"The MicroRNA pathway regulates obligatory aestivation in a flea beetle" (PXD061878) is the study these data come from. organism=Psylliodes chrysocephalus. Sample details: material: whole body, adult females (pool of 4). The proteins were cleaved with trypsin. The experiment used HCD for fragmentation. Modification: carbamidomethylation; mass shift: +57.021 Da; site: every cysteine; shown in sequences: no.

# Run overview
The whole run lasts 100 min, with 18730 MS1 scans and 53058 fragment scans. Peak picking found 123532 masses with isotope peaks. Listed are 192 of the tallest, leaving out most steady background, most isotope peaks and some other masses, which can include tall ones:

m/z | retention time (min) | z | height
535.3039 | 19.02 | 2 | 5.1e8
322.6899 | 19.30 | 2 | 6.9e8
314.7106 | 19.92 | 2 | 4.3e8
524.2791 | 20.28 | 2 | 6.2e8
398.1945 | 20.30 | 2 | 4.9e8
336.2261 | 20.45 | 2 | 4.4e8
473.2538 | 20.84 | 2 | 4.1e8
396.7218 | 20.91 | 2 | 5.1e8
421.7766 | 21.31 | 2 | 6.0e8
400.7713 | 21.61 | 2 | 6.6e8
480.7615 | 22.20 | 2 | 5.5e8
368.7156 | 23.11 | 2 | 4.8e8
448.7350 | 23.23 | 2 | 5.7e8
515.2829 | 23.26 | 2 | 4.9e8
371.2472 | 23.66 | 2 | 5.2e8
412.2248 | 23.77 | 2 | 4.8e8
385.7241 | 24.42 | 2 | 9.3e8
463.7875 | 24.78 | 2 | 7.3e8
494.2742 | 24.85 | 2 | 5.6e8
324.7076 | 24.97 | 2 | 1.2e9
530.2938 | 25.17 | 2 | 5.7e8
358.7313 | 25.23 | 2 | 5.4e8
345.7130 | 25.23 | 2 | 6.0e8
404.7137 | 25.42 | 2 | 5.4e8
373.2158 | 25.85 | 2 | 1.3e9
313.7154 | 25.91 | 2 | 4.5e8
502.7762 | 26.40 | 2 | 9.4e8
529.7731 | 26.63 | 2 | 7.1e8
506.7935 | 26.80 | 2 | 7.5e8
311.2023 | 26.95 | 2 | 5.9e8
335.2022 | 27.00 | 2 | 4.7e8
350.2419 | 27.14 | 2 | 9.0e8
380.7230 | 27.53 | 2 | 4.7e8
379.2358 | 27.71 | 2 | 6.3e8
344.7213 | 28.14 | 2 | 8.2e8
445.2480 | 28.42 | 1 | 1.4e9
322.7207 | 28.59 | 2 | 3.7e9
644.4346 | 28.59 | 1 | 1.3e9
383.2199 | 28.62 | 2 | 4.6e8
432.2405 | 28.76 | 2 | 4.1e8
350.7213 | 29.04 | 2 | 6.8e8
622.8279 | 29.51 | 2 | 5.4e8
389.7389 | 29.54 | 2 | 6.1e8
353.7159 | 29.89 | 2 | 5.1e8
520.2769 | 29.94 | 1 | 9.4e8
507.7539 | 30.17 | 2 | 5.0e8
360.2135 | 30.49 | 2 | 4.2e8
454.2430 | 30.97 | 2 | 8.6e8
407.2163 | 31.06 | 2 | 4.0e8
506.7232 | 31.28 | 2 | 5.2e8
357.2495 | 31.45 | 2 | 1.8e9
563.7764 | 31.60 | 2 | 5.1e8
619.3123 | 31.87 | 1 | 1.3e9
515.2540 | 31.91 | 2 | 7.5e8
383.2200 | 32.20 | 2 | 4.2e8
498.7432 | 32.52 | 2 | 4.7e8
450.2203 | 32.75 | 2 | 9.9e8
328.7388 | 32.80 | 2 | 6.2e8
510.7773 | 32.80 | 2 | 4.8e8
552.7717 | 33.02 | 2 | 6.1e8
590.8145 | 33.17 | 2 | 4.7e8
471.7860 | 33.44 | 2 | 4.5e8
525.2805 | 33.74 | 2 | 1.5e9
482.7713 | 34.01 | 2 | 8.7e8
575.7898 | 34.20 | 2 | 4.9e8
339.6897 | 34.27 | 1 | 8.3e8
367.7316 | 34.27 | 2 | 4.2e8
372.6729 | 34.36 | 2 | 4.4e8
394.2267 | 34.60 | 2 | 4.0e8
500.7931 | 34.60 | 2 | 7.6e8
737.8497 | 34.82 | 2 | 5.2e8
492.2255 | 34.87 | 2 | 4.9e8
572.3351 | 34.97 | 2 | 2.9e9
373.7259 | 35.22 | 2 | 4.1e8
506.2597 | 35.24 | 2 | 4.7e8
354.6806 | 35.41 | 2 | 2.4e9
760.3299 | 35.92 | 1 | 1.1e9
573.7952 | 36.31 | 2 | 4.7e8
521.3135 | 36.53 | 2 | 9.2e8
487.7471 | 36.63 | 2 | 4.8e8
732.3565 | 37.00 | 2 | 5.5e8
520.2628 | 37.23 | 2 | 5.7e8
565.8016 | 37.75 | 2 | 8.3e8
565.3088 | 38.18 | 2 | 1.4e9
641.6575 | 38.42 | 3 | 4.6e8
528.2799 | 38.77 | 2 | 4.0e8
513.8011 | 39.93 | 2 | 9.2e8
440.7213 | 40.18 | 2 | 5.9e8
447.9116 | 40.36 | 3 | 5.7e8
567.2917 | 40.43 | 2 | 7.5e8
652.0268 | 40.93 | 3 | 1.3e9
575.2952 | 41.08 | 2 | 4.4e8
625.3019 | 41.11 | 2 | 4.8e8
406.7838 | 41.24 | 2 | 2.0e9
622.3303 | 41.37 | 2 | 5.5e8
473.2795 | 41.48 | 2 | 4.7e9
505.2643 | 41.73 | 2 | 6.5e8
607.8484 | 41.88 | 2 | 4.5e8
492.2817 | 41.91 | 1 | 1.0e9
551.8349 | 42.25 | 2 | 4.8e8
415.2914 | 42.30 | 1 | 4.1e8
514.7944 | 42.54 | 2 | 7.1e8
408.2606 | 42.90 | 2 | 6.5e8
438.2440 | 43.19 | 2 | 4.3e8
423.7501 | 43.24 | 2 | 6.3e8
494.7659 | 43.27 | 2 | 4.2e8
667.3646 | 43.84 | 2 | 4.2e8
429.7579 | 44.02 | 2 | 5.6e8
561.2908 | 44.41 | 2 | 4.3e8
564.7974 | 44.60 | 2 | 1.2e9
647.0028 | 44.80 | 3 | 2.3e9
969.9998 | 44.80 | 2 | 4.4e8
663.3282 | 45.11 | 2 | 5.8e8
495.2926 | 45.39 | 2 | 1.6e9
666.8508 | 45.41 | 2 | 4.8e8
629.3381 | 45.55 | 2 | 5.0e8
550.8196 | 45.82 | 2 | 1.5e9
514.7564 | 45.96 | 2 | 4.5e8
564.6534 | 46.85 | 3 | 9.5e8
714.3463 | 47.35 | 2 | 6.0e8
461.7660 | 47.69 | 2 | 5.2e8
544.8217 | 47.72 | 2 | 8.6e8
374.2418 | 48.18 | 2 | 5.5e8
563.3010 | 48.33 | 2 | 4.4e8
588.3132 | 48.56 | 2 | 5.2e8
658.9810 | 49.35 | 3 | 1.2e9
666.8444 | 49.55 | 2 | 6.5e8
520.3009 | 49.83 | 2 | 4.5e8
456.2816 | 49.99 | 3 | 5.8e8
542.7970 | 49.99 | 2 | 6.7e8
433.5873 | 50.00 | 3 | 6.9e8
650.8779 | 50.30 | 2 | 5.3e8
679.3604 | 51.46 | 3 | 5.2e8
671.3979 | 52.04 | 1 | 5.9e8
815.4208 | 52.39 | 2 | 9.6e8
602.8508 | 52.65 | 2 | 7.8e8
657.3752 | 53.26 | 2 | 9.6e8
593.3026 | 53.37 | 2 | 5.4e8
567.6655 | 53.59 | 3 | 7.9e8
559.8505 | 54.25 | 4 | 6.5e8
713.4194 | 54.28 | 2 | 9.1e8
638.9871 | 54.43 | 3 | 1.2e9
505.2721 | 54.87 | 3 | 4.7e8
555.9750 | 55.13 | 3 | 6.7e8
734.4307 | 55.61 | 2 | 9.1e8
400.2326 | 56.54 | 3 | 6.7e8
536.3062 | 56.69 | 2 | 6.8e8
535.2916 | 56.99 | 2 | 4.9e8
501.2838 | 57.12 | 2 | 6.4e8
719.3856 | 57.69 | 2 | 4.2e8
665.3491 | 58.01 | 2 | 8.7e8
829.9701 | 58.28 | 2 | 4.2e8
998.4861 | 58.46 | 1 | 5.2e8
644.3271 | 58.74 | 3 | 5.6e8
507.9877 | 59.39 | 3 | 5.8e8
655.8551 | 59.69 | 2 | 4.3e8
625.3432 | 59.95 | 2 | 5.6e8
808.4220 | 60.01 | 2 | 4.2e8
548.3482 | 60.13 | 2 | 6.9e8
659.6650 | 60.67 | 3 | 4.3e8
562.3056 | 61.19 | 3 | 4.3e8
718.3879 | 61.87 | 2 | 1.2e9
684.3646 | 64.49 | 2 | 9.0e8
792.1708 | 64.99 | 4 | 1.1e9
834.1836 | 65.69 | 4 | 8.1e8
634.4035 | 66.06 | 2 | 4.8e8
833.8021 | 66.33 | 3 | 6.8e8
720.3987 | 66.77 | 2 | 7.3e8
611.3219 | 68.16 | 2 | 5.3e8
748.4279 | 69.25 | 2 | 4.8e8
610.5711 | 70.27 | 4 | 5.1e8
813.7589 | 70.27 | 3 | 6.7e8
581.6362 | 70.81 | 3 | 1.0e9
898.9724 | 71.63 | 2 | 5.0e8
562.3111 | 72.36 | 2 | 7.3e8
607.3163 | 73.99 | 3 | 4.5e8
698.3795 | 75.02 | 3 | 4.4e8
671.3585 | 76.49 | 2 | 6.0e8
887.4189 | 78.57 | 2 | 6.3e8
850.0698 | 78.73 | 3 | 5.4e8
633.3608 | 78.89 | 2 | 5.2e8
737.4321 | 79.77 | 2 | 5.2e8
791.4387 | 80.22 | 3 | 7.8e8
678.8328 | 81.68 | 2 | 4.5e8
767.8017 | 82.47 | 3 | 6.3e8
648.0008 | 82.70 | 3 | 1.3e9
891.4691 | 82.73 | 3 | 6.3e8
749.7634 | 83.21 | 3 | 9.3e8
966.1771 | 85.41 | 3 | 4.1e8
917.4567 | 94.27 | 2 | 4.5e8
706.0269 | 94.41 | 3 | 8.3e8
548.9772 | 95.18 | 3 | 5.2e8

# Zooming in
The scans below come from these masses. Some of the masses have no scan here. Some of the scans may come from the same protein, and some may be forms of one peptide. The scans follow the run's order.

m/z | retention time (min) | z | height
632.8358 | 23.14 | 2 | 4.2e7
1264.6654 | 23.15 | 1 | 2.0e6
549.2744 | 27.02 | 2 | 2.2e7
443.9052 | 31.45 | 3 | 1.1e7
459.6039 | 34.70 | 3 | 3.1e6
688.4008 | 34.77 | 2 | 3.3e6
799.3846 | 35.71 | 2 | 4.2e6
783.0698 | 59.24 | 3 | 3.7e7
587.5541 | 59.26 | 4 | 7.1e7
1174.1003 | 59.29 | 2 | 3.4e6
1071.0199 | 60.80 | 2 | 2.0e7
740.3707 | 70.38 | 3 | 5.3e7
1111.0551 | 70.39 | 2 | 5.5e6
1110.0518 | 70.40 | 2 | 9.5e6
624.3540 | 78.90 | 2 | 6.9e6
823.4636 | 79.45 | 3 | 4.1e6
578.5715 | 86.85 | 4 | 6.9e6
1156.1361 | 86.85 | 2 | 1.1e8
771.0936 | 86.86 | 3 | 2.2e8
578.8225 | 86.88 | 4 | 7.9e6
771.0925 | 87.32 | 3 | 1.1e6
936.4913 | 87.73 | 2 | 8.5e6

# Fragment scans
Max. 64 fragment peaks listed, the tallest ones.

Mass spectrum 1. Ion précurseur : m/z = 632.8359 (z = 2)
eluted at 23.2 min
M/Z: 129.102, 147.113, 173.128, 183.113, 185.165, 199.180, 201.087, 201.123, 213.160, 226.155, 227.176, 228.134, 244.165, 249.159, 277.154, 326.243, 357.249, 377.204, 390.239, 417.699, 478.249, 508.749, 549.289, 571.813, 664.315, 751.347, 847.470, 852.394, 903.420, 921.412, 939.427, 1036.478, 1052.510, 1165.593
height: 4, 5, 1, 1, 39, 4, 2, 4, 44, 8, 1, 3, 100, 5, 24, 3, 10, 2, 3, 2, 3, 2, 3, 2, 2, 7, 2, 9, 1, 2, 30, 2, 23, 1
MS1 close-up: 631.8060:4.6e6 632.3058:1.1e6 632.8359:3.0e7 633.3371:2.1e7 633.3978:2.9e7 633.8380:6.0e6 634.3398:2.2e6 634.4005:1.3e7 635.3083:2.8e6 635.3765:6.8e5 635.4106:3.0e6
Peptide: VLISTSDATTEK
ID confidence: secure
Peak annotations: {"129.102": "y1-H2O", "147.113": "y1", "173.128": "int(IS-CO)", "183.113": "int(IS-H2O)", "185.165": "a2", "199.180": "int(LI-CO)", "201.123": "int(IS)", "213.160": "b2", "227.176": "int(LI)", "326.243": "b3", "377.204": "y3", "417.699": "y8-H2O 2+", "478.249": "y4", "549.289": "y5", "664.315": "y6", "751.347": "y7", "852.394": "y8", "921.412": "y9-H2O", "939.427": "y9", "1052.510": "y10", "1165.593": "y11"}

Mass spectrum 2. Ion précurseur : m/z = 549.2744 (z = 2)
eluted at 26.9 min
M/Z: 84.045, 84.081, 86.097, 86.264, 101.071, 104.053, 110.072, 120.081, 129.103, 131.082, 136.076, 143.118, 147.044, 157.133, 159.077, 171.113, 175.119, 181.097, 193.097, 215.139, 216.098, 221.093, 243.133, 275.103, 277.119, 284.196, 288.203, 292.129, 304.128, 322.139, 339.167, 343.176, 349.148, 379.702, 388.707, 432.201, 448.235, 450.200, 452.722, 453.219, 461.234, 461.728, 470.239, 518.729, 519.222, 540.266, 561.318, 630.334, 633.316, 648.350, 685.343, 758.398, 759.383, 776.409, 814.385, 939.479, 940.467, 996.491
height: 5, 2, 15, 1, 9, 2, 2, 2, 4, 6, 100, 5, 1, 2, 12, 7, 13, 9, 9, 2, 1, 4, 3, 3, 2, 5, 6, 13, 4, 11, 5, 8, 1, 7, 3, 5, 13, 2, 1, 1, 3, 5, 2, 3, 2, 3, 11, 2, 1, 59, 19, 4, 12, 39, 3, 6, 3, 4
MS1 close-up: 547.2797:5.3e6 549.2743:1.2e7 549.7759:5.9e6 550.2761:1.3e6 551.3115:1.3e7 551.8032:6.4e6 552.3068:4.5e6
Peptide: TGYQSLCIR
ID confidence: secure
Peak annotations: {"84.045": "Imm-Q-NH3", "86.097": "Imm-L/I", "101.071": "Imm-Q", "131.082": "a2", "136.076": "Imm-Y", "159.077": "b2", "175.119": "y1", "193.097": "int(GY-CO)", "216.098": "int(QS)", "221.093": "int(GY)", "288.203": "y2", "292.129": "int(YQ)", "304.128": "b3-H2O", "322.139": "b3", "349.148": "int(GYQ)", "379.702": "y6-H2O 2+", "388.707": "y6 2+", "448.235": "y3", "450.200": "b4", "461.234": "y7-H2O 2+", "461.728": "y7-NH3 2+", "470.239": "y7 2+", "519.222": "b5-H2O", "540.266": "p-H2O 2+", "561.318": "y4", "630.334": "y5-H2O", "648.350": "y5", "758.398": "y6-H2O", "759.383": "y6-NH3", "776.409": "y6", "939.479": "y7", "996.491": "y8"}
Looks chimeric with: VAIEPGVPCR/2 at m/z 549.29, with b2 171.113, b3 284.196, y3 432.201, y6 685.343, y7 814.385

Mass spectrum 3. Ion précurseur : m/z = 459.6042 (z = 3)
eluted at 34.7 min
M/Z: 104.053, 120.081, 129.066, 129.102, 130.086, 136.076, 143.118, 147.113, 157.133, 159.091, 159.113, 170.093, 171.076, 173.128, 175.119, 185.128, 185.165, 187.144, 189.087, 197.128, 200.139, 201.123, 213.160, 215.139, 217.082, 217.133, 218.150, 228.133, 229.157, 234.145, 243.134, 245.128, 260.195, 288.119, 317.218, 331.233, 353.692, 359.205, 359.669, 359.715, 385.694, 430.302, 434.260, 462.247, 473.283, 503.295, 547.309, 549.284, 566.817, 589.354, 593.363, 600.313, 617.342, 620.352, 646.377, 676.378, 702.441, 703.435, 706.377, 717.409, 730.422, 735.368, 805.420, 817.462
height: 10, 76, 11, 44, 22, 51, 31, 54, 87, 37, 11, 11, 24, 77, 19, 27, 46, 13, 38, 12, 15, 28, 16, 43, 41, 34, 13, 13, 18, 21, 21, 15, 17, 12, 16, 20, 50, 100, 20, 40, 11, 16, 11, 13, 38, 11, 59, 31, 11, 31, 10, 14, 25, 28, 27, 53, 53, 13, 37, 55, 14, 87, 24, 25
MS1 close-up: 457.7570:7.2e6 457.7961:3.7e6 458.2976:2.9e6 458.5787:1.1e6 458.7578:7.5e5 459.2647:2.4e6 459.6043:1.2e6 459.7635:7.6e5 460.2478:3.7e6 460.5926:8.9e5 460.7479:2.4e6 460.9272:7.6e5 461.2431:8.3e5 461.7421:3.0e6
Peptide: KQVFNLVTEGIK with an M+1 precursor
ID confidence: secure
Peak annotations: {"120.081": "b2-H2O 2+", "129.102": "y1-H2O", "130.086": "y1-NH3", "147.113": "y1", "159.113": "y3 2+", "260.195": "y2", "317.218": "y3", "503.295": "b4", "547.309": "y5", "600.313": "b5-NH3", "617.342": "b5", "646.377": "y6", "730.422": "b6"}

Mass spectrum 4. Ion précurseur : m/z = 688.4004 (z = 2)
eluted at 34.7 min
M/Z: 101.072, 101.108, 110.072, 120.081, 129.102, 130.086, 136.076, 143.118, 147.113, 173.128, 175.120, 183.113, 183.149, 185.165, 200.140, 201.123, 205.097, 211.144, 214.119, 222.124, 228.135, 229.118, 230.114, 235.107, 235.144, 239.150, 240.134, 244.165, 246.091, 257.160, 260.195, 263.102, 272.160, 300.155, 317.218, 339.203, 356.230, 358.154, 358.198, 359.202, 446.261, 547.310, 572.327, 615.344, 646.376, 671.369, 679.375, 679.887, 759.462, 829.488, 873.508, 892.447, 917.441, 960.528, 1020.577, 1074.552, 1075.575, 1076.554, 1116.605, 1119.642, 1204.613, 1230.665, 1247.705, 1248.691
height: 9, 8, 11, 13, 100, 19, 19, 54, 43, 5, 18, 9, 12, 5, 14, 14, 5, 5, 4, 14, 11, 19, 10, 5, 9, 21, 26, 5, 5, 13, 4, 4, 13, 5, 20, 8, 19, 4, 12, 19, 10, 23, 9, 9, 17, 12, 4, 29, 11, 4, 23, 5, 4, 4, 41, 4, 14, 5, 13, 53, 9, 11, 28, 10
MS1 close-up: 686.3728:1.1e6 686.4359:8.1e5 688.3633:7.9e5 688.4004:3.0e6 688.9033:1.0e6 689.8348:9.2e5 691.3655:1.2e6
Peptide: KQVFNLVTEGIK
ID confidence: secure
Peak annotations: {"101.072": "Imm-Q", "101.108": "a1", "120.081": "Imm-F", "129.102": "y1-H2O", "130.086": "y1-NH3", "147.113": "y1", "173.128": "int(VT-CO)", "183.113": "int(VT-H2O)", "200.140": "int(QV-CO)", "201.123": "int(VT)", "228.135": "int(QV)", "239.150": "b2-H2O", "240.134": "b2-NH3", "257.160": "b2", "260.195": "y2", "300.155": "int(EGI)", "317.218": "y3", "339.203": "b3-NH3", "356.230": "b3", "446.261": "y4", "547.310": "y5", "615.344": "b11 2+", "646.376": "y6", "679.887": "p-NH3 2+", "759.462": "y7", "829.488": "b7", "873.508": "y8", "1020.577": "y9", "1116.605": "b10", "1119.642": "y10", "1230.665": "y11-NH3", "1247.705": "y11"}

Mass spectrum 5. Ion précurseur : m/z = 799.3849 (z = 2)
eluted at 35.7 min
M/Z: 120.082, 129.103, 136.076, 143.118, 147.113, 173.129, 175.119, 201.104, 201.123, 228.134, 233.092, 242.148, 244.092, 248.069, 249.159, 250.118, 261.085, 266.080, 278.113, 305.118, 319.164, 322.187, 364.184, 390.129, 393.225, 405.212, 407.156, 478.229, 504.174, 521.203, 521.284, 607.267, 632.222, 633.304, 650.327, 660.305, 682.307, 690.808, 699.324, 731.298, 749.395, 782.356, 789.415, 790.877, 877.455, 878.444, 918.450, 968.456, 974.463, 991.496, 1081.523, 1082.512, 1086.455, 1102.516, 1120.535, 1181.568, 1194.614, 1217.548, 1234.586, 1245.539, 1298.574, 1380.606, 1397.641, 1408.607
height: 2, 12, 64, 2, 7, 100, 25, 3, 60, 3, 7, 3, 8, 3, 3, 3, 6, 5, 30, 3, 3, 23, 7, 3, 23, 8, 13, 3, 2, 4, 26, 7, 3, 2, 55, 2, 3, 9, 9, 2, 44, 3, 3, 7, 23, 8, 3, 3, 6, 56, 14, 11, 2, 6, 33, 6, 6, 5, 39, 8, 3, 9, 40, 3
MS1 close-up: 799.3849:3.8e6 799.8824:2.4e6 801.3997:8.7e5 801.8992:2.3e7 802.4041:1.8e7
Peptide: TVYNENQVEQAFR
ID confidence: secure
Peak annotations: {"120.082": "Imm-F", "136.076": "Imm-Y", "173.129": "a2", "175.119": "y1", "201.123": "b2", "228.134": "int(QV)", "244.092": "int(NE)", "250.118": "int(YN-CO)", "278.113": "int(YN)", "322.187": "y2", "364.184": "b3", "393.225": "y3", "407.156": "int(YNE)", "478.229": "b4", "521.203": "int(YNEN)", "521.284": "y4", "607.267": "b5", "633.304": "y5-NH3", "650.327": "y5", "690.808": "y11-NH3 2+", "699.324": "y11 2+", "749.395": "y6", "790.877": "p-NH3 2+", "877.455": "y7", "974.463": "y8-NH3", "991.496": "y8", "1120.535": "y9", "1217.548": "y10-NH3", "1234.586": "y10", "1380.606": "y11-NH3", "1397.641": "y11"}

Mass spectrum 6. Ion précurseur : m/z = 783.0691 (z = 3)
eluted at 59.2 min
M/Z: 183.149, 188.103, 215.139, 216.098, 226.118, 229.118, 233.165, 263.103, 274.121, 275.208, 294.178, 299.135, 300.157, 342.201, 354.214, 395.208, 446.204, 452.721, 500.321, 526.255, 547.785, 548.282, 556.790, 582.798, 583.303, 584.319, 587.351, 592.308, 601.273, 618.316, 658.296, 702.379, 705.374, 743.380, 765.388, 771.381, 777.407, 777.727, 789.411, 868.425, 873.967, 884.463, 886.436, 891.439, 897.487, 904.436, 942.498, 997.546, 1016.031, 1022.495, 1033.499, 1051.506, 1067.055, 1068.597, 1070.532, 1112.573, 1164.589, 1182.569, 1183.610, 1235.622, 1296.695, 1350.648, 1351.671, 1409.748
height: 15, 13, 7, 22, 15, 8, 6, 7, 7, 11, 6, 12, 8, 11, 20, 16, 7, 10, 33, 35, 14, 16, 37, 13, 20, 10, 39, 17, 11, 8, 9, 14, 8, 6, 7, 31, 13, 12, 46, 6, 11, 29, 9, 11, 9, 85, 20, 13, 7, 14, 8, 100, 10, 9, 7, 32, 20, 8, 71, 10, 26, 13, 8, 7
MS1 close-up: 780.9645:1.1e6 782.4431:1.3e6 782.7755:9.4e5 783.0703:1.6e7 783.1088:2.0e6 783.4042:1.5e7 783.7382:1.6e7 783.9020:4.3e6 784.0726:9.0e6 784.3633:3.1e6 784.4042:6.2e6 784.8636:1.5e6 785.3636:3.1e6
Peptide: NTTFHGILLDALFDSDSPQKK
ID confidence: secure
Peak annotations: {"188.103": "a2", "216.098": "b2", "226.118": "int(PQ)", "229.118": "int(LD)", "263.103": "int(FD)", "275.208": "y2", "294.178": "y5 2+", "299.135": "b3-H2O", "300.157": "int(LDA)", "342.201": "int(LLD)", "354.214": "int(PQK)", "395.208": "y7 2+", "446.204": "b4-H2O", "452.721": "y8 2+", "500.321": "y4", "526.255": "y9 2+", "547.785": "b10-H2O 2+", "548.282": "b10-NH3 2+", "556.790": "b10 2+", "582.798": "y10 2+", "583.303": "b11-H2O 2+", "587.351": "y5", "592.308": "b11 2+", "601.273": "b5", "618.316": "y11 2+", "658.296": "b6", "702.379": "y6", "743.380": "a7", "771.381": "b7", "789.411": "y7", "873.967": "y16 2+", "884.463": "b8", "904.436": "y8", "942.498": "y17 2+", "997.546": "b9", "1016.031": "y18 2+", "1033.499": "y9-H2O", "1051.506": "y9", "1112.573": "b10", "1164.589": "y10", "1183.610": "b11", "1235.622": "y11", "1296.695": "b12", "1350.648": "y12"}

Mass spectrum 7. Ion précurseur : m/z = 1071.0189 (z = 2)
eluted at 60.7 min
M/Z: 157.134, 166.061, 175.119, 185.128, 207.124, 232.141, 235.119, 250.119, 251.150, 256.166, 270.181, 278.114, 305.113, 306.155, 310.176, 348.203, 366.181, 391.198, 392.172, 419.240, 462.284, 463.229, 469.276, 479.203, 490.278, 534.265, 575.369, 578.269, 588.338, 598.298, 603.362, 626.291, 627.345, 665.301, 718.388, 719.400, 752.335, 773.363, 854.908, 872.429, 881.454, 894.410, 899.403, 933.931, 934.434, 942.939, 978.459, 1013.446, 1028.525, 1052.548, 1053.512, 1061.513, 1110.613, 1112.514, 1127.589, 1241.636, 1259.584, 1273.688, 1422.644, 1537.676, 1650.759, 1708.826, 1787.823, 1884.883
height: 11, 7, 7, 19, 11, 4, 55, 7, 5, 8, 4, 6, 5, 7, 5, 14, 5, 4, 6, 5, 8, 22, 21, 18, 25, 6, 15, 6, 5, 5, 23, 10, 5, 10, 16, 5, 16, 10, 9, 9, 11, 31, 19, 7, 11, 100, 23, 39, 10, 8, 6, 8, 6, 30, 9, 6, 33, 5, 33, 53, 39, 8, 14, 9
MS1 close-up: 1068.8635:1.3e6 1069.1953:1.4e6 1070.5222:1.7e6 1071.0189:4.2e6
Peptide: ALAPHLDYFVNFSSVSCGR with an M+1 precursor
ID confidence: secure
Peak annotations: {"157.134": "a2", "175.119": "y1", "185.128": "b2", "207.124": "int(PH-CO)", "232.141": "y2", "235.119": "int(PH)", "251.150": "int(HL)", "256.166": "b3", "306.155": "int(APH)", "348.203": "int(PHL)", "366.181": "int(HLD)", "392.172": "y3", "419.240": "int(LAPH)", "462.284": "a5", "463.229": "int(PHLD)", "479.203": "y4", "490.278": "b5", "575.369": "a6", "578.269": "y5", "603.362": "b6", "626.291": "int(PHLDY)", "665.301": "y6", "718.388": "b7", "752.335": "y7", "773.363": "int(PHLDYF)", "881.454": "b8", "894.410": "y15 2+", "899.403": "y8", "933.931": "y16-H2O 2+", "934.434": "y16-NH3 2+", "942.939": "y16 2+", "978.459": "y17 2+", "1013.446": "y9", "1028.525": "b9", "1061.513": "p-H2O 2+", "1112.514": "y10", "1127.589": "b10", "1241.636": "b11", "1259.584": "y11", "1422.644": "y12", "1537.676": "y13", "1650.759": "y14", "1787.823": "y15", "1884.883": "y16"}

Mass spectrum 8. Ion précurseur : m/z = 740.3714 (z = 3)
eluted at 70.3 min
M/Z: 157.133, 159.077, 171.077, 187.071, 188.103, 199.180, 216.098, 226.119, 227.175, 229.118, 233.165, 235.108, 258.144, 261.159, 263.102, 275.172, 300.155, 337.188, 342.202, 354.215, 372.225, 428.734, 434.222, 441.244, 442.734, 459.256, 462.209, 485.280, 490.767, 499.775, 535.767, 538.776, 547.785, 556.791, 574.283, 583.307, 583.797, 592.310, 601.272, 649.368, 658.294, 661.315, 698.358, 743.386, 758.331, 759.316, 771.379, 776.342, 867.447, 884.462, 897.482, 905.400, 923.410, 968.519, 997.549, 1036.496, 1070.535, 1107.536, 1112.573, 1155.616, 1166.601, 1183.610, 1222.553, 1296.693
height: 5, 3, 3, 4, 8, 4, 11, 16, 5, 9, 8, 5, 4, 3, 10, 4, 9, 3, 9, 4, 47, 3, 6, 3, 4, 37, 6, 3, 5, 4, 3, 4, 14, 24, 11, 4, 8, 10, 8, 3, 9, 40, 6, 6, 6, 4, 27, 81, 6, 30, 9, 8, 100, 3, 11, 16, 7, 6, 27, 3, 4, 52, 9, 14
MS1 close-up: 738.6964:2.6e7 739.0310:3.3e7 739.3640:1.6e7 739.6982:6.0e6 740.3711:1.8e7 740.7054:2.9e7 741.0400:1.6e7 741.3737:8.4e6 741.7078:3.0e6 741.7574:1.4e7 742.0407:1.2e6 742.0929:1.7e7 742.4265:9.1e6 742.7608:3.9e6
Relative to scan 6, this peptide measures about 128.09 Da lighter. Recurring here: that scan's b7, b8, b9, b10, b10 2+, b11, b11 2+ and b12. Shifted by that mass: that scan's y4 to 372.225 (y3 here), y5 to 459.256 (y4 here), y6 to 574.283 (y5 here), y7 to 661.315 (y6 here), y8 to 776.342 (y7 here).
Peptide: NTTFHGILLDALFDSDSPQK
ID confidence: secure
Peak annotations: {"159.077": "int(DA-CO)", "187.071": "int(DA)", "188.103": "a2", "199.180": "int(IL-CO)", "216.098": "b2", "226.119": "int(PQ)", "227.175": "int(IL)", "229.118": "int(LD)", "233.165": "int(LF-CO)", "235.108": "int(FD-CO)", "258.144": "y2-NH3", "261.159": "int(LF)", "263.102": "int(FD)", "275.172": "y2", "300.155": "int(LDA)", "342.202": "int(LLD)", "354.215": "y3-H2O", "372.225": "y3", "434.222": "b8-NH3 2+", "441.244": "y4-H2O", "442.734": "b8 2+", "459.256": "y4", "462.209": "y8 2+", "490.767": "b9-NH3 2+", "547.785": "b10-H2O 2+", "556.791": "b10 2+", "574.283": "y5", "583.307": "b11-H2O 2+", "583.797": "b11-NH3 2+", "592.310": "b11 2+", "601.272": "b5", "658.294": "b6", "661.315": "y6", "743.386": "a7", "758.331": "y7-H2O", "759.316": "y7-NH3", "771.379": "b7", "776.342": "y7", "884.462": "b8", "905.400": "y8-H2O", "923.410": "y8", "997.549": "b9", "1036.496": "y9", "1107.536": "y10", "1112.573": "b10", "1155.616": "a11", "1183.610": "b11", "1222.553": "y11", "1296.693": "b12"}

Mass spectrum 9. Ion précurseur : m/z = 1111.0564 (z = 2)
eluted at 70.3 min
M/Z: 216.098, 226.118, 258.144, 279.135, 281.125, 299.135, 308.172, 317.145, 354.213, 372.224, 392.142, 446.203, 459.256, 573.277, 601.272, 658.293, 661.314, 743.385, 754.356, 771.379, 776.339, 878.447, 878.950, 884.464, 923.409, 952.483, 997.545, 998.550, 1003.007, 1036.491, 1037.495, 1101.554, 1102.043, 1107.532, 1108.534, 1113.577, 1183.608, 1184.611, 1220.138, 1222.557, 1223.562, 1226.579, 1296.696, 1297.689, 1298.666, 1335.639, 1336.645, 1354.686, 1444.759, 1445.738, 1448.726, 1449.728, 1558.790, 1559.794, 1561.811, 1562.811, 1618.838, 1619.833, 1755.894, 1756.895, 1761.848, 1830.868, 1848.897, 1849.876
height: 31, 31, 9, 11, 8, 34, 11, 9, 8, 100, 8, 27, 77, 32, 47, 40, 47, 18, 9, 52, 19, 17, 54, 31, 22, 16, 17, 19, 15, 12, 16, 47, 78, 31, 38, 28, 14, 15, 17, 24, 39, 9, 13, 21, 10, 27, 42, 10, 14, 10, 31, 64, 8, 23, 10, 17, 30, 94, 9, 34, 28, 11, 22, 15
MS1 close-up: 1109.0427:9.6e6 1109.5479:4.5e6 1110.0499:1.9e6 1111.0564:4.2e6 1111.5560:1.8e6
Peptide: NTTFHGILLDALFDSDSPQK with an M+2 precursor
ID confidence: secure
Peak annotations: {"216.098": "b2", "226.118": "int(PQ)", "258.144": "y2-NH3", "299.135": "b3-H2O", "308.172": "int(HGI)", "317.145": "b3", "354.213": "y3-H2O", "372.224": "y3", "446.203": "b4-H2O", "459.256": "y4", "573.277": "a5", "601.272": "b5", "658.293": "b6", "661.314": "y6", "743.385": "a7", "754.356": "b7-NH3", "771.379": "b7", "776.339": "y7", "878.447": "y16 2+", "878.950": "y16 2+ iso1", "884.464": "b8", "923.409": "y8", "997.545": "b9", "998.550": "b9 iso1", "1036.491": "y9", "1037.495": "y9 iso1", "1107.532": "y10", "1108.534": "y10 iso1", "1183.608": "b11", "1184.611": "b11 iso1", "1222.557": "y11", "1223.562": "y11 iso1", "1296.696": "b12", "1297.689": "b12 iso1", "1335.639": "y12", "1336.645": "y12 iso1", "1448.726": "y13", "1449.728": "y13 iso1", "1558.790": "b14", "1559.794": "b14 iso1", "1561.811": "y14", "1562.811": "y14 iso1", "1618.838": "y15", "1619.833": "y15 iso1", "1755.894": "y16", "1756.895": "y16 iso1", "1830.868": "b17-NH3"}

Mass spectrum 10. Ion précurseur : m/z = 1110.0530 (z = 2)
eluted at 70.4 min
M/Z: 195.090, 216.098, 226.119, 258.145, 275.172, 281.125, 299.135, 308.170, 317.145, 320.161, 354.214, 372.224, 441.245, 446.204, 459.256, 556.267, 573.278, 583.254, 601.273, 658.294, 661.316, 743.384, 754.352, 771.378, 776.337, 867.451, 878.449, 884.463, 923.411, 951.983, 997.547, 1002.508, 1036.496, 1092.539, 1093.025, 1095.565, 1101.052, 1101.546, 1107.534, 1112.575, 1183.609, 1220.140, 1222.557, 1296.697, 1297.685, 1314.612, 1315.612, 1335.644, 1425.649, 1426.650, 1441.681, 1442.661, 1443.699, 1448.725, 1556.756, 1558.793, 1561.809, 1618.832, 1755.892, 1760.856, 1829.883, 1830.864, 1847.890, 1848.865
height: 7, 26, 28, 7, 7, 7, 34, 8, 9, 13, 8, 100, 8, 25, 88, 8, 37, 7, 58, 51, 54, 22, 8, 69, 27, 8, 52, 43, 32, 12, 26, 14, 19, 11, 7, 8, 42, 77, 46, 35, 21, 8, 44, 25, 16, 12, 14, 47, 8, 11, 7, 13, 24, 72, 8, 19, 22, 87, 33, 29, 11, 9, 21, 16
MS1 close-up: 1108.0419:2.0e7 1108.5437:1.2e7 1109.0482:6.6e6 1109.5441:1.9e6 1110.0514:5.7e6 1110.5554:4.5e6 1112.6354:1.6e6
The same neutral mass as scan 8, at another charge and at about the same time. The peaks in common include scan 8's y3, y4, y6, y7, y8, y9, y10 and y11.
Peptide: NTTFHGILLDALFDSDSPQK
ID confidence: secure
Peak annotations: {"216.098": "b2", "226.119": "int(PQ)", "258.145": "y2-NH3", "275.172": "y2", "299.135": "b3-H2O", "308.170": "int(HGI)", "317.145": "b3", "354.214": "y3-H2O", "372.224": "y3", "441.245": "y4-H2O", "446.204": "b4-H2O", "459.256": "y4", "556.267": "y5-H2O", "573.278": "a5", "601.273": "b5", "658.294": "b6", "661.316": "y6", "743.384": "a7", "754.352": "b7-NH3", "771.378": "b7", "776.337": "y7", "878.449": "y16 2+", "884.463": "b8", "923.411": "y8", "951.983": "y17 2+", "997.547": "b9", "1002.508": "y18 2+", "1036.496": "y9", "1101.052": "p-H2O 2+", "1101.546": "p-NH3 2+", "1107.534": "y10", "1112.575": "b10", "1183.609": "b11", "1222.557": "y11", "1296.697": "b12", "1335.644": "y12", "1448.725": "y13", "1558.793": "b14", "1561.809": "y14", "1618.832": "y15", "1755.892": "y16", "1760.856": "b16", "1829.883": "b17-H2O", "1830.864": "b17-NH3", "1847.890": "b17"}

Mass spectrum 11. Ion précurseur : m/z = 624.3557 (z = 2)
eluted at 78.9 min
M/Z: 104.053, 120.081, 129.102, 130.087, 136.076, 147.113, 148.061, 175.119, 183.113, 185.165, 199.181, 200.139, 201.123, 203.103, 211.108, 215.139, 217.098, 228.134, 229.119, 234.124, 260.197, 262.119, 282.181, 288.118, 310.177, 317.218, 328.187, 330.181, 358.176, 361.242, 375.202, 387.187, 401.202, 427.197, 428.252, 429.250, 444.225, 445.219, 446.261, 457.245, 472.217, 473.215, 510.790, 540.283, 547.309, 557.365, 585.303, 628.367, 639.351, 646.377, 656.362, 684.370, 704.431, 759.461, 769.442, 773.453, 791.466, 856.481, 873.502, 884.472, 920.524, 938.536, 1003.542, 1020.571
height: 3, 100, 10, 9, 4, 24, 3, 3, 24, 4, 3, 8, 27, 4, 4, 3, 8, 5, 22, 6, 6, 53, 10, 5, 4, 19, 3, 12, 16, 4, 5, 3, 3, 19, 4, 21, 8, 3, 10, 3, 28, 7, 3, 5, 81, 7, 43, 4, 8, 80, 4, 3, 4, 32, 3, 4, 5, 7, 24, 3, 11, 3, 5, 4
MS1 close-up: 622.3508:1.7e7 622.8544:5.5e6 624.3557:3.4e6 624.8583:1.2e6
Relative to scan 4, this peptide measures about 128.09 Da lighter. The peaks in common include scan 4's y2, y3, y4, y5, y6, y7, y8 and y9. Shifted by that mass: that scan's b3 to 228.134 (b2 here).
Peptide: QVFNLVTEGIK
ID confidence: secure
Peak annotations: {"120.081": "Imm-F", "129.102": "y1-H2O", "130.087": "y1-NH3", "147.113": "y1", "183.113": "int(VT-H2O)", "200.139": "a2", "201.123": "int(VT)", "211.108": "b2-NH3", "228.134": "b2", "234.124": "int(FN-CO)", "260.197": "y2", "262.119": "int(FN)", "288.118": "int(TEG)", "317.218": "y3", "358.176": "b3-NH3", "375.202": "b3", "387.187": "int(VTEG)", "401.202": "int(TEGI)", "428.252": "y4-H2O", "446.261": "y4", "472.217": "b4-NH3", "510.790": "y9 2+", "547.309": "y5", "585.303": "b5-NH3", "628.367": "y6-H2O", "646.377": "y6", "684.370": "b6-NH3", "759.461": "y7", "856.481": "y8-NH3", "873.502": "y8", "1003.542": "y9-NH3", "1020.571": "y9"}

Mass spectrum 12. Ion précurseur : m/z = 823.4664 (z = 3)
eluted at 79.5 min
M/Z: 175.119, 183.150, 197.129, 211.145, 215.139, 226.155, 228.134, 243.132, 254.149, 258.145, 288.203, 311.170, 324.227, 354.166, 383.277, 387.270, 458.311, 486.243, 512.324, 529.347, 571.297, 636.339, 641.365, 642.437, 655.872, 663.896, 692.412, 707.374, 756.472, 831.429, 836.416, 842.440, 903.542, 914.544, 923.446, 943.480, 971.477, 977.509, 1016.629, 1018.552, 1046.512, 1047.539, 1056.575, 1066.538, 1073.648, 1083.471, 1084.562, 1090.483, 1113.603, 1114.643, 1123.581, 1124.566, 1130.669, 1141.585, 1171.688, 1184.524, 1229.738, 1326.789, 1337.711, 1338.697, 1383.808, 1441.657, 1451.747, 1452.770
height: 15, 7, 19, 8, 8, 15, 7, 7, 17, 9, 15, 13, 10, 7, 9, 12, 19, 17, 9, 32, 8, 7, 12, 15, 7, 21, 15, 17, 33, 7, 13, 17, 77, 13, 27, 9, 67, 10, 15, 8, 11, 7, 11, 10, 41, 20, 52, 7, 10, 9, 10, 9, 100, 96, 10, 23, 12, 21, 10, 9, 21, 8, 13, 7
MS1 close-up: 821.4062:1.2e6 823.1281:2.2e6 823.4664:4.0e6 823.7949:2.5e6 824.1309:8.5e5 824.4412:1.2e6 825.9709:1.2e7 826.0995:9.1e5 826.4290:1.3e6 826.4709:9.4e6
Peptide: RLIEESNELGPVGGIFNLAAVLR with an M+1 precursor
ID confidence: probable
Peak annotations: {"175.119": "y1", "197.129": "int(PV)", "215.139": "int(IE-CO)", "228.134": "int(NL)", "243.132": "int(IE)", "254.149": "int(GPV)", "288.203": "y2", "311.170": "int(GPVG)", "383.277": "b3", "387.270": "y3", "458.311": "y4", "486.243": "b8 2+", "512.324": "b4", "529.347": "y5", "571.297": "b10 2+", "641.365": "b5", "642.437": "y6", "663.896": "y13 2+", "692.412": "y14 2+", "756.472": "y7", "842.440": "b7", "903.542": "y8", "943.480": "a8", "971.477": "b8", "1016.629": "y9", "1056.575": "a9", "1073.648": "y10", "1084.562": "b9", "1123.581": "b10-H2O", "1124.566": "b10-NH3", "1130.669": "y11", "1141.585": "b10", "1229.738": "y12", "1326.789": "y13", "1337.711": "b12", "1383.808": "y14", "1451.747": "b14"}

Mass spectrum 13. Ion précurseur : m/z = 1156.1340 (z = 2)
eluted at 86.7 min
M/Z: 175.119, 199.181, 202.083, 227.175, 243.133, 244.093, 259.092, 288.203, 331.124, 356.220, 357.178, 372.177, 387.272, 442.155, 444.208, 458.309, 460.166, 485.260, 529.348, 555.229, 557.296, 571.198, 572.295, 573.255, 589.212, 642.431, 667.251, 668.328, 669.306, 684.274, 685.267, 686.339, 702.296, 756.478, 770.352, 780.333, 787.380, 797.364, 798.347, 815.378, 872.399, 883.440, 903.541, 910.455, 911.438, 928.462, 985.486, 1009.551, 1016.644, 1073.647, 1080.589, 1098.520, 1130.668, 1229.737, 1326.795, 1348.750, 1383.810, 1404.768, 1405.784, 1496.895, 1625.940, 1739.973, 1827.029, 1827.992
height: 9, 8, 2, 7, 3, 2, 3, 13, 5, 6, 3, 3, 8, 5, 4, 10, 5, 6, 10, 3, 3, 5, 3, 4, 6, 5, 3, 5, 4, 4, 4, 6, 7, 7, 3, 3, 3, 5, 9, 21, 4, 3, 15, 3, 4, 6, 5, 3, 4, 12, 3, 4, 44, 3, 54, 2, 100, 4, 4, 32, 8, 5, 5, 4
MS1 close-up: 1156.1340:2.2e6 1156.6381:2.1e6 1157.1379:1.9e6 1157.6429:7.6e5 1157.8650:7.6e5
Peptide: LIEESNELGPVGGIFNLAAVLR
ID confidence: secure
Peak annotations: {"175.119": "y1", "199.181": "a2", "202.083": "int(SN)", "227.175": "b2", "243.133": "int(IE)", "244.093": "int(NE)", "259.092": "int(EE)", "288.203": "y2", "331.124": "int(ESN)", "356.220": "b3", "357.178": "int(NEL)", "372.177": "int(IEE)", "387.272": "y3", "444.208": "int(SNEL)", "458.309": "y4", "460.166": "int(EESN)", "485.260": "b4", "529.348": "y5", "572.295": "b5", "642.431": "y6", "668.328": "b6-H2O", "669.306": "b6-NH3", "686.339": "b6", "756.478": "y7", "787.380": "a7", "797.364": "b7-H2O", "798.347": "b7-NH3", "815.378": "b7", "903.541": "y8", "910.455": "b8-H2O", "911.438": "b8-NH3", "928.462": "b8", "985.486": "b9", "1073.647": "y10", "1130.668": "y11", "1229.737": "y12", "1326.795": "y13", "1383.810": "y14", "1496.895": "y15", "1625.940": "y16", "1739.973": "y17", "1827.029": "y18"}

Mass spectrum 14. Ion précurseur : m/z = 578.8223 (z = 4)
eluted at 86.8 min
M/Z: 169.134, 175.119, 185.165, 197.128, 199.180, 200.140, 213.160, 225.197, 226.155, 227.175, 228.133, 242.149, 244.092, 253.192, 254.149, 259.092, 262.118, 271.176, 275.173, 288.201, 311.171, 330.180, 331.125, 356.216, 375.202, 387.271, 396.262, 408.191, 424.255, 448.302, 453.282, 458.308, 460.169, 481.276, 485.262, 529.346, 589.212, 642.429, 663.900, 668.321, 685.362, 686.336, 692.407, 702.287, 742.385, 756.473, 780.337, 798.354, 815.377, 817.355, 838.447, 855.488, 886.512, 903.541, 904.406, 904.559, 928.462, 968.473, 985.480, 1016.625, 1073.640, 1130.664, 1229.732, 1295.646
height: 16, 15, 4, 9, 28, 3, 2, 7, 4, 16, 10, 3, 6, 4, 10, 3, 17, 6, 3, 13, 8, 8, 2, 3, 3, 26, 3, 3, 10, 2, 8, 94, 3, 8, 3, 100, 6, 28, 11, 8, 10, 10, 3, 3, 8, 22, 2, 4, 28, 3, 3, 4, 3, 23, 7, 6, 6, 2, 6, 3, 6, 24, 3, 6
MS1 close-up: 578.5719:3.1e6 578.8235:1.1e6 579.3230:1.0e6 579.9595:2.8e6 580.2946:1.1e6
Peptide: LIEESNELGPVGGIFNLAAVLR with an M+1 precursor
ID confidence: secure
Peak annotations: {"169.134": "int(PV-CO)", "175.119": "y1", "185.165": "int(VL-CO)", "197.128": "int(PV)", "199.180": "a2", "200.140": "int(NL-CO)", "213.160": "int(VL)", "227.175": "b2", "228.133": "int(NL)", "242.149": "int(AAV)", "244.092": "int(NE)", "254.149": "int(GPV)", "259.092": "int(EE)", "262.118": "int(FN)", "271.176": "y2-NH3", "288.201": "y2", "311.171": "int(GPVG)", "331.125": "int(ESN)", "356.216": "b3", "375.202": "int(IFN)", "387.271": "y3", "424.255": "int(PVGGI)", "458.308": "y4", "460.169": "int(EESN)", "485.262": "b4", "529.346": "y5", "642.429": "y6", "663.900": "y13 2+", "668.321": "b6-H2O", "686.336": "b6", "692.407": "y14 2+", "756.473": "y7", "798.354": "b7-NH3", "815.377": "b7", "886.512": "y8-NH3", "903.541": "y8", "928.462": "b8", "985.480": "b9", "1016.625": "y9", "1073.640": "y10", "1130.664": "y11", "1229.732": "y12", "1295.646": "b13"}

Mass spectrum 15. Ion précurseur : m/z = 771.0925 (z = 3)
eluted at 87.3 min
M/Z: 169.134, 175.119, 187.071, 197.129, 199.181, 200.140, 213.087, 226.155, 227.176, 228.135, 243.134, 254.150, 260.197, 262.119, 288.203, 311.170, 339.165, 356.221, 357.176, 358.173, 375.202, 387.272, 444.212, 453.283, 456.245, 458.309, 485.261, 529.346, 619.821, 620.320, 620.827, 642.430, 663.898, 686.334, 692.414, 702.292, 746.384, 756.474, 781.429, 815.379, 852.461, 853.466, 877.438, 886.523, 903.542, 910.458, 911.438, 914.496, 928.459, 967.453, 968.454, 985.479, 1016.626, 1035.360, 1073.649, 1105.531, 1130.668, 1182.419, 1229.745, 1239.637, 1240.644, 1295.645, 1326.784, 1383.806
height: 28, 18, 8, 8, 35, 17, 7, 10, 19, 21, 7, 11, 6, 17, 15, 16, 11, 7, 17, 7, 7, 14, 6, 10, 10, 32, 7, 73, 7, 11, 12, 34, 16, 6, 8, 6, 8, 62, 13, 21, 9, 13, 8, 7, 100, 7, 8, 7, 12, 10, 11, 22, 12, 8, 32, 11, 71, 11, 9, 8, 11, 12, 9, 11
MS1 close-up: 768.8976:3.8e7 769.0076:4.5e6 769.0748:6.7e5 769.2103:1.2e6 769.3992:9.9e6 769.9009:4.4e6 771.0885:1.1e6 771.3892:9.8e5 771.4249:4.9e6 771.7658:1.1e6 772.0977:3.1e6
Same neutral mass as scan 13, at another charge. Shared peaks include scan 13's y6, y7, y8, y10, y11, y12, y13 and y14.
Peptide: LIEESNELGPVGGIFNLAAVLR
ID confidence: secure
Peak annotations: {"169.134": "int(PV-CO)", "175.119": "y1", "197.129": "int(PV)", "199.181": "a2", "200.140": "int(NL-CO)", "227.176": "b2", "228.135": "int(NL)", "243.134": "int(IE)", "254.150": "int(GPV)", "262.119": "int(FN)", "288.203": "y2", "311.170": "int(GPVG)", "339.165": "int(NEL-H2O)", "356.221": "b3", "357.176": "int(NEL)", "375.202": "int(IFN)", "387.272": "y3", "444.212": "int(SNEL)", "458.309": "y4", "485.261": "b4", "529.346": "y5", "642.430": "y6", "663.898": "y13 2+", "686.334": "b6", "692.414": "y14 2+", "756.474": "y7", "815.379": "b7", "886.523": "y8-NH3", "903.542": "y8", "910.458": "b8-H2O", "911.438": "b8-NH3", "928.459": "b8", "968.454": "b9-NH3", "985.479": "b9", "1016.626": "y9", "1073.649": "y10", "1130.668": "y11", "1229.745": "y12", "1295.645": "b13", "1326.784": "y13", "1383.806": "y14"}

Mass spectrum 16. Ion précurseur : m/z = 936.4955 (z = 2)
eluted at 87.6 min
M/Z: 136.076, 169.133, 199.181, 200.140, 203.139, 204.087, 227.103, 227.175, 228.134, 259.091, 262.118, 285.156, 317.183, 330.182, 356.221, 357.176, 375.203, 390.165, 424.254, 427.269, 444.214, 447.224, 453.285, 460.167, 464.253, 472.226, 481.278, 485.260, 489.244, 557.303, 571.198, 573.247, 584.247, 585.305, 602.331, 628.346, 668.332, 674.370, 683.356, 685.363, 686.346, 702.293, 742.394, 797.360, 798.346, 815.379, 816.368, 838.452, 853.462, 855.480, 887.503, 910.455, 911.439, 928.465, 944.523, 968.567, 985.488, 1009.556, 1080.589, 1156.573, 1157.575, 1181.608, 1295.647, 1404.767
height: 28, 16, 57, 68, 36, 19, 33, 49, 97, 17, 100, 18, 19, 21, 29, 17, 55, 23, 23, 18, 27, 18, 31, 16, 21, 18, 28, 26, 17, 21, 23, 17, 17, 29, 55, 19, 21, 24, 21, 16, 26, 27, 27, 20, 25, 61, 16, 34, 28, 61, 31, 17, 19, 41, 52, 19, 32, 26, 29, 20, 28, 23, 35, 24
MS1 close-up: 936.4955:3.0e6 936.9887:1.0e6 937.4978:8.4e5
Against scan 13, this peptide measures about 439.28 Da lighter. Recurring here: that scan's b2, b3, b4, b6, b7, b8 and b9. Moved by the same mass: scan 13's y8 to 464.253 (y4 here), y13 to 887.503 (y9 here), y14 to 944.523 (y10 here).
Peptide: LIEESNELGPVGGIFNLA
ID confidence: secure
Peak annotations: {"199.181": "a2", "203.139": "y2", "227.175": "b2", "228.134": "int(GGI)", "317.183": "y3", "356.221": "b3", "357.176": "int(NEL)", "375.203": "int(IFN)", "424.254": "int(PVGGI)", "447.224": "y4-NH3", "460.167": "int(EESN)", "464.253": "y4", "485.260": "b4", "668.332": "b6-H2O", "686.346": "b6", "797.360": "b7-H2O", "798.346": "b7-NH3", "815.379": "b7", "887.503": "y9", "910.455": "b8-H2O", "911.439": "b8-NH3", "928.465": "b8", "944.523": "y10", "985.488": "b9", "1181.608": "b11", "1295.647": "b13"}

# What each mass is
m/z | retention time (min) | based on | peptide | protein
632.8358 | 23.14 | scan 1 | VLISTSDATTEK | Fatty acid synthase (A0A9P0DBQ1)
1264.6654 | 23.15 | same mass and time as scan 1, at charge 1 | VLISTSDATTEK | Fatty acid synthase (A0A9P0DBQ1)
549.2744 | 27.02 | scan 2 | TGYQSLCIR | Fatty acid synthase (A0A9P0DBQ1)
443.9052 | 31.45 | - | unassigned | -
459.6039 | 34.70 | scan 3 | KQVFNLVTEGIK with an M+1 precursor | Fatty acid synthase (A0A9P0DBQ1)
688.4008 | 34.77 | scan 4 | KQVFNLVTEGIK | Fatty acid synthase (A0A9P0DBQ1)
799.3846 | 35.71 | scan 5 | TVYNENQVEQAFR | Fatty acid synthase (A0A9P0DBQ1)
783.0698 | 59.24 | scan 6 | NTTFHGILLDALFDSDSPQKK | Fatty acid synthase (A0A9P0DBQ1)
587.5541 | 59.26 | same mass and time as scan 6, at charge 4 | NTTFHGILLDALFDSDSPQKK | Fatty acid synthase (A0A9P0DBQ1)
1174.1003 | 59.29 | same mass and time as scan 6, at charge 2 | NTTFHGILLDALFDSDSPQKK | Fatty acid synthase (A0A9P0DBQ1)
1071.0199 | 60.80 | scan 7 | ALAPHLDYFVNFSSVSCGR with an M+1 precursor | Fatty acid synthase (A0A9P0DBQ1)
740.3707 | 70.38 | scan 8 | NTTFHGILLDALFDSDSPQK | Fatty acid synthase (A0A9P0DBQ1)
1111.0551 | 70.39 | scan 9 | NTTFHGILLDALFDSDSPQK with an M+2 precursor | Fatty acid synthase (A0A9P0DBQ1)
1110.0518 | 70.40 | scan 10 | NTTFHGILLDALFDSDSPQK | Fatty acid synthase (A0A9P0DBQ1)
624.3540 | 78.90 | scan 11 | QVFNLVTEGIK | Fatty acid synthase (A0A9P0DBQ1)
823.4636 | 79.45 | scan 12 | RLIEESNELGPVGGIFNLAAVLR with an M+1 precursor | Fatty acid synthase (A0A9P0DBQ1)
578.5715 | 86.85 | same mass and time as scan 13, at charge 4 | LIEESNELGPVGGIFNLAAVLR | Fatty acid synthase (A0A9P0DBQ1)
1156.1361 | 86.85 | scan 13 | LIEESNELGPVGGIFNLAAVLR | Fatty acid synthase (A0A9P0DBQ1)
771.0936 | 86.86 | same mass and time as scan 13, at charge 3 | LIEESNELGPVGGIFNLAAVLR | Fatty acid synthase (A0A9P0DBQ1)
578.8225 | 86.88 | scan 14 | LIEESNELGPVGGIFNLAAVLR with an M+1 precursor | Fatty acid synthase (A0A9P0DBQ1)
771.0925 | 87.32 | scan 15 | LIEESNELGPVGGIFNLAAVLR | Fatty acid synthase (A0A9P0DBQ1)
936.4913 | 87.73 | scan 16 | LIEESNELGPVGGIFNLA | Fatty acid synthase (A0A9P0DBQ1)

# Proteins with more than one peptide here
- Scans 1, 2, 3, 4, 5, 6, 7, 8, 9, 10, 11, 12, 13, 14, 15 and 16: 11 peptides of Fatty acid synthase (PSYICH_LOCUS15116, A0A9P0DBQ1). These scans cover residues 1679-1710, 1720-1732, 1812-1820, 1829-1840, 1844-1866 and 1898-1916 of its 2380 residues.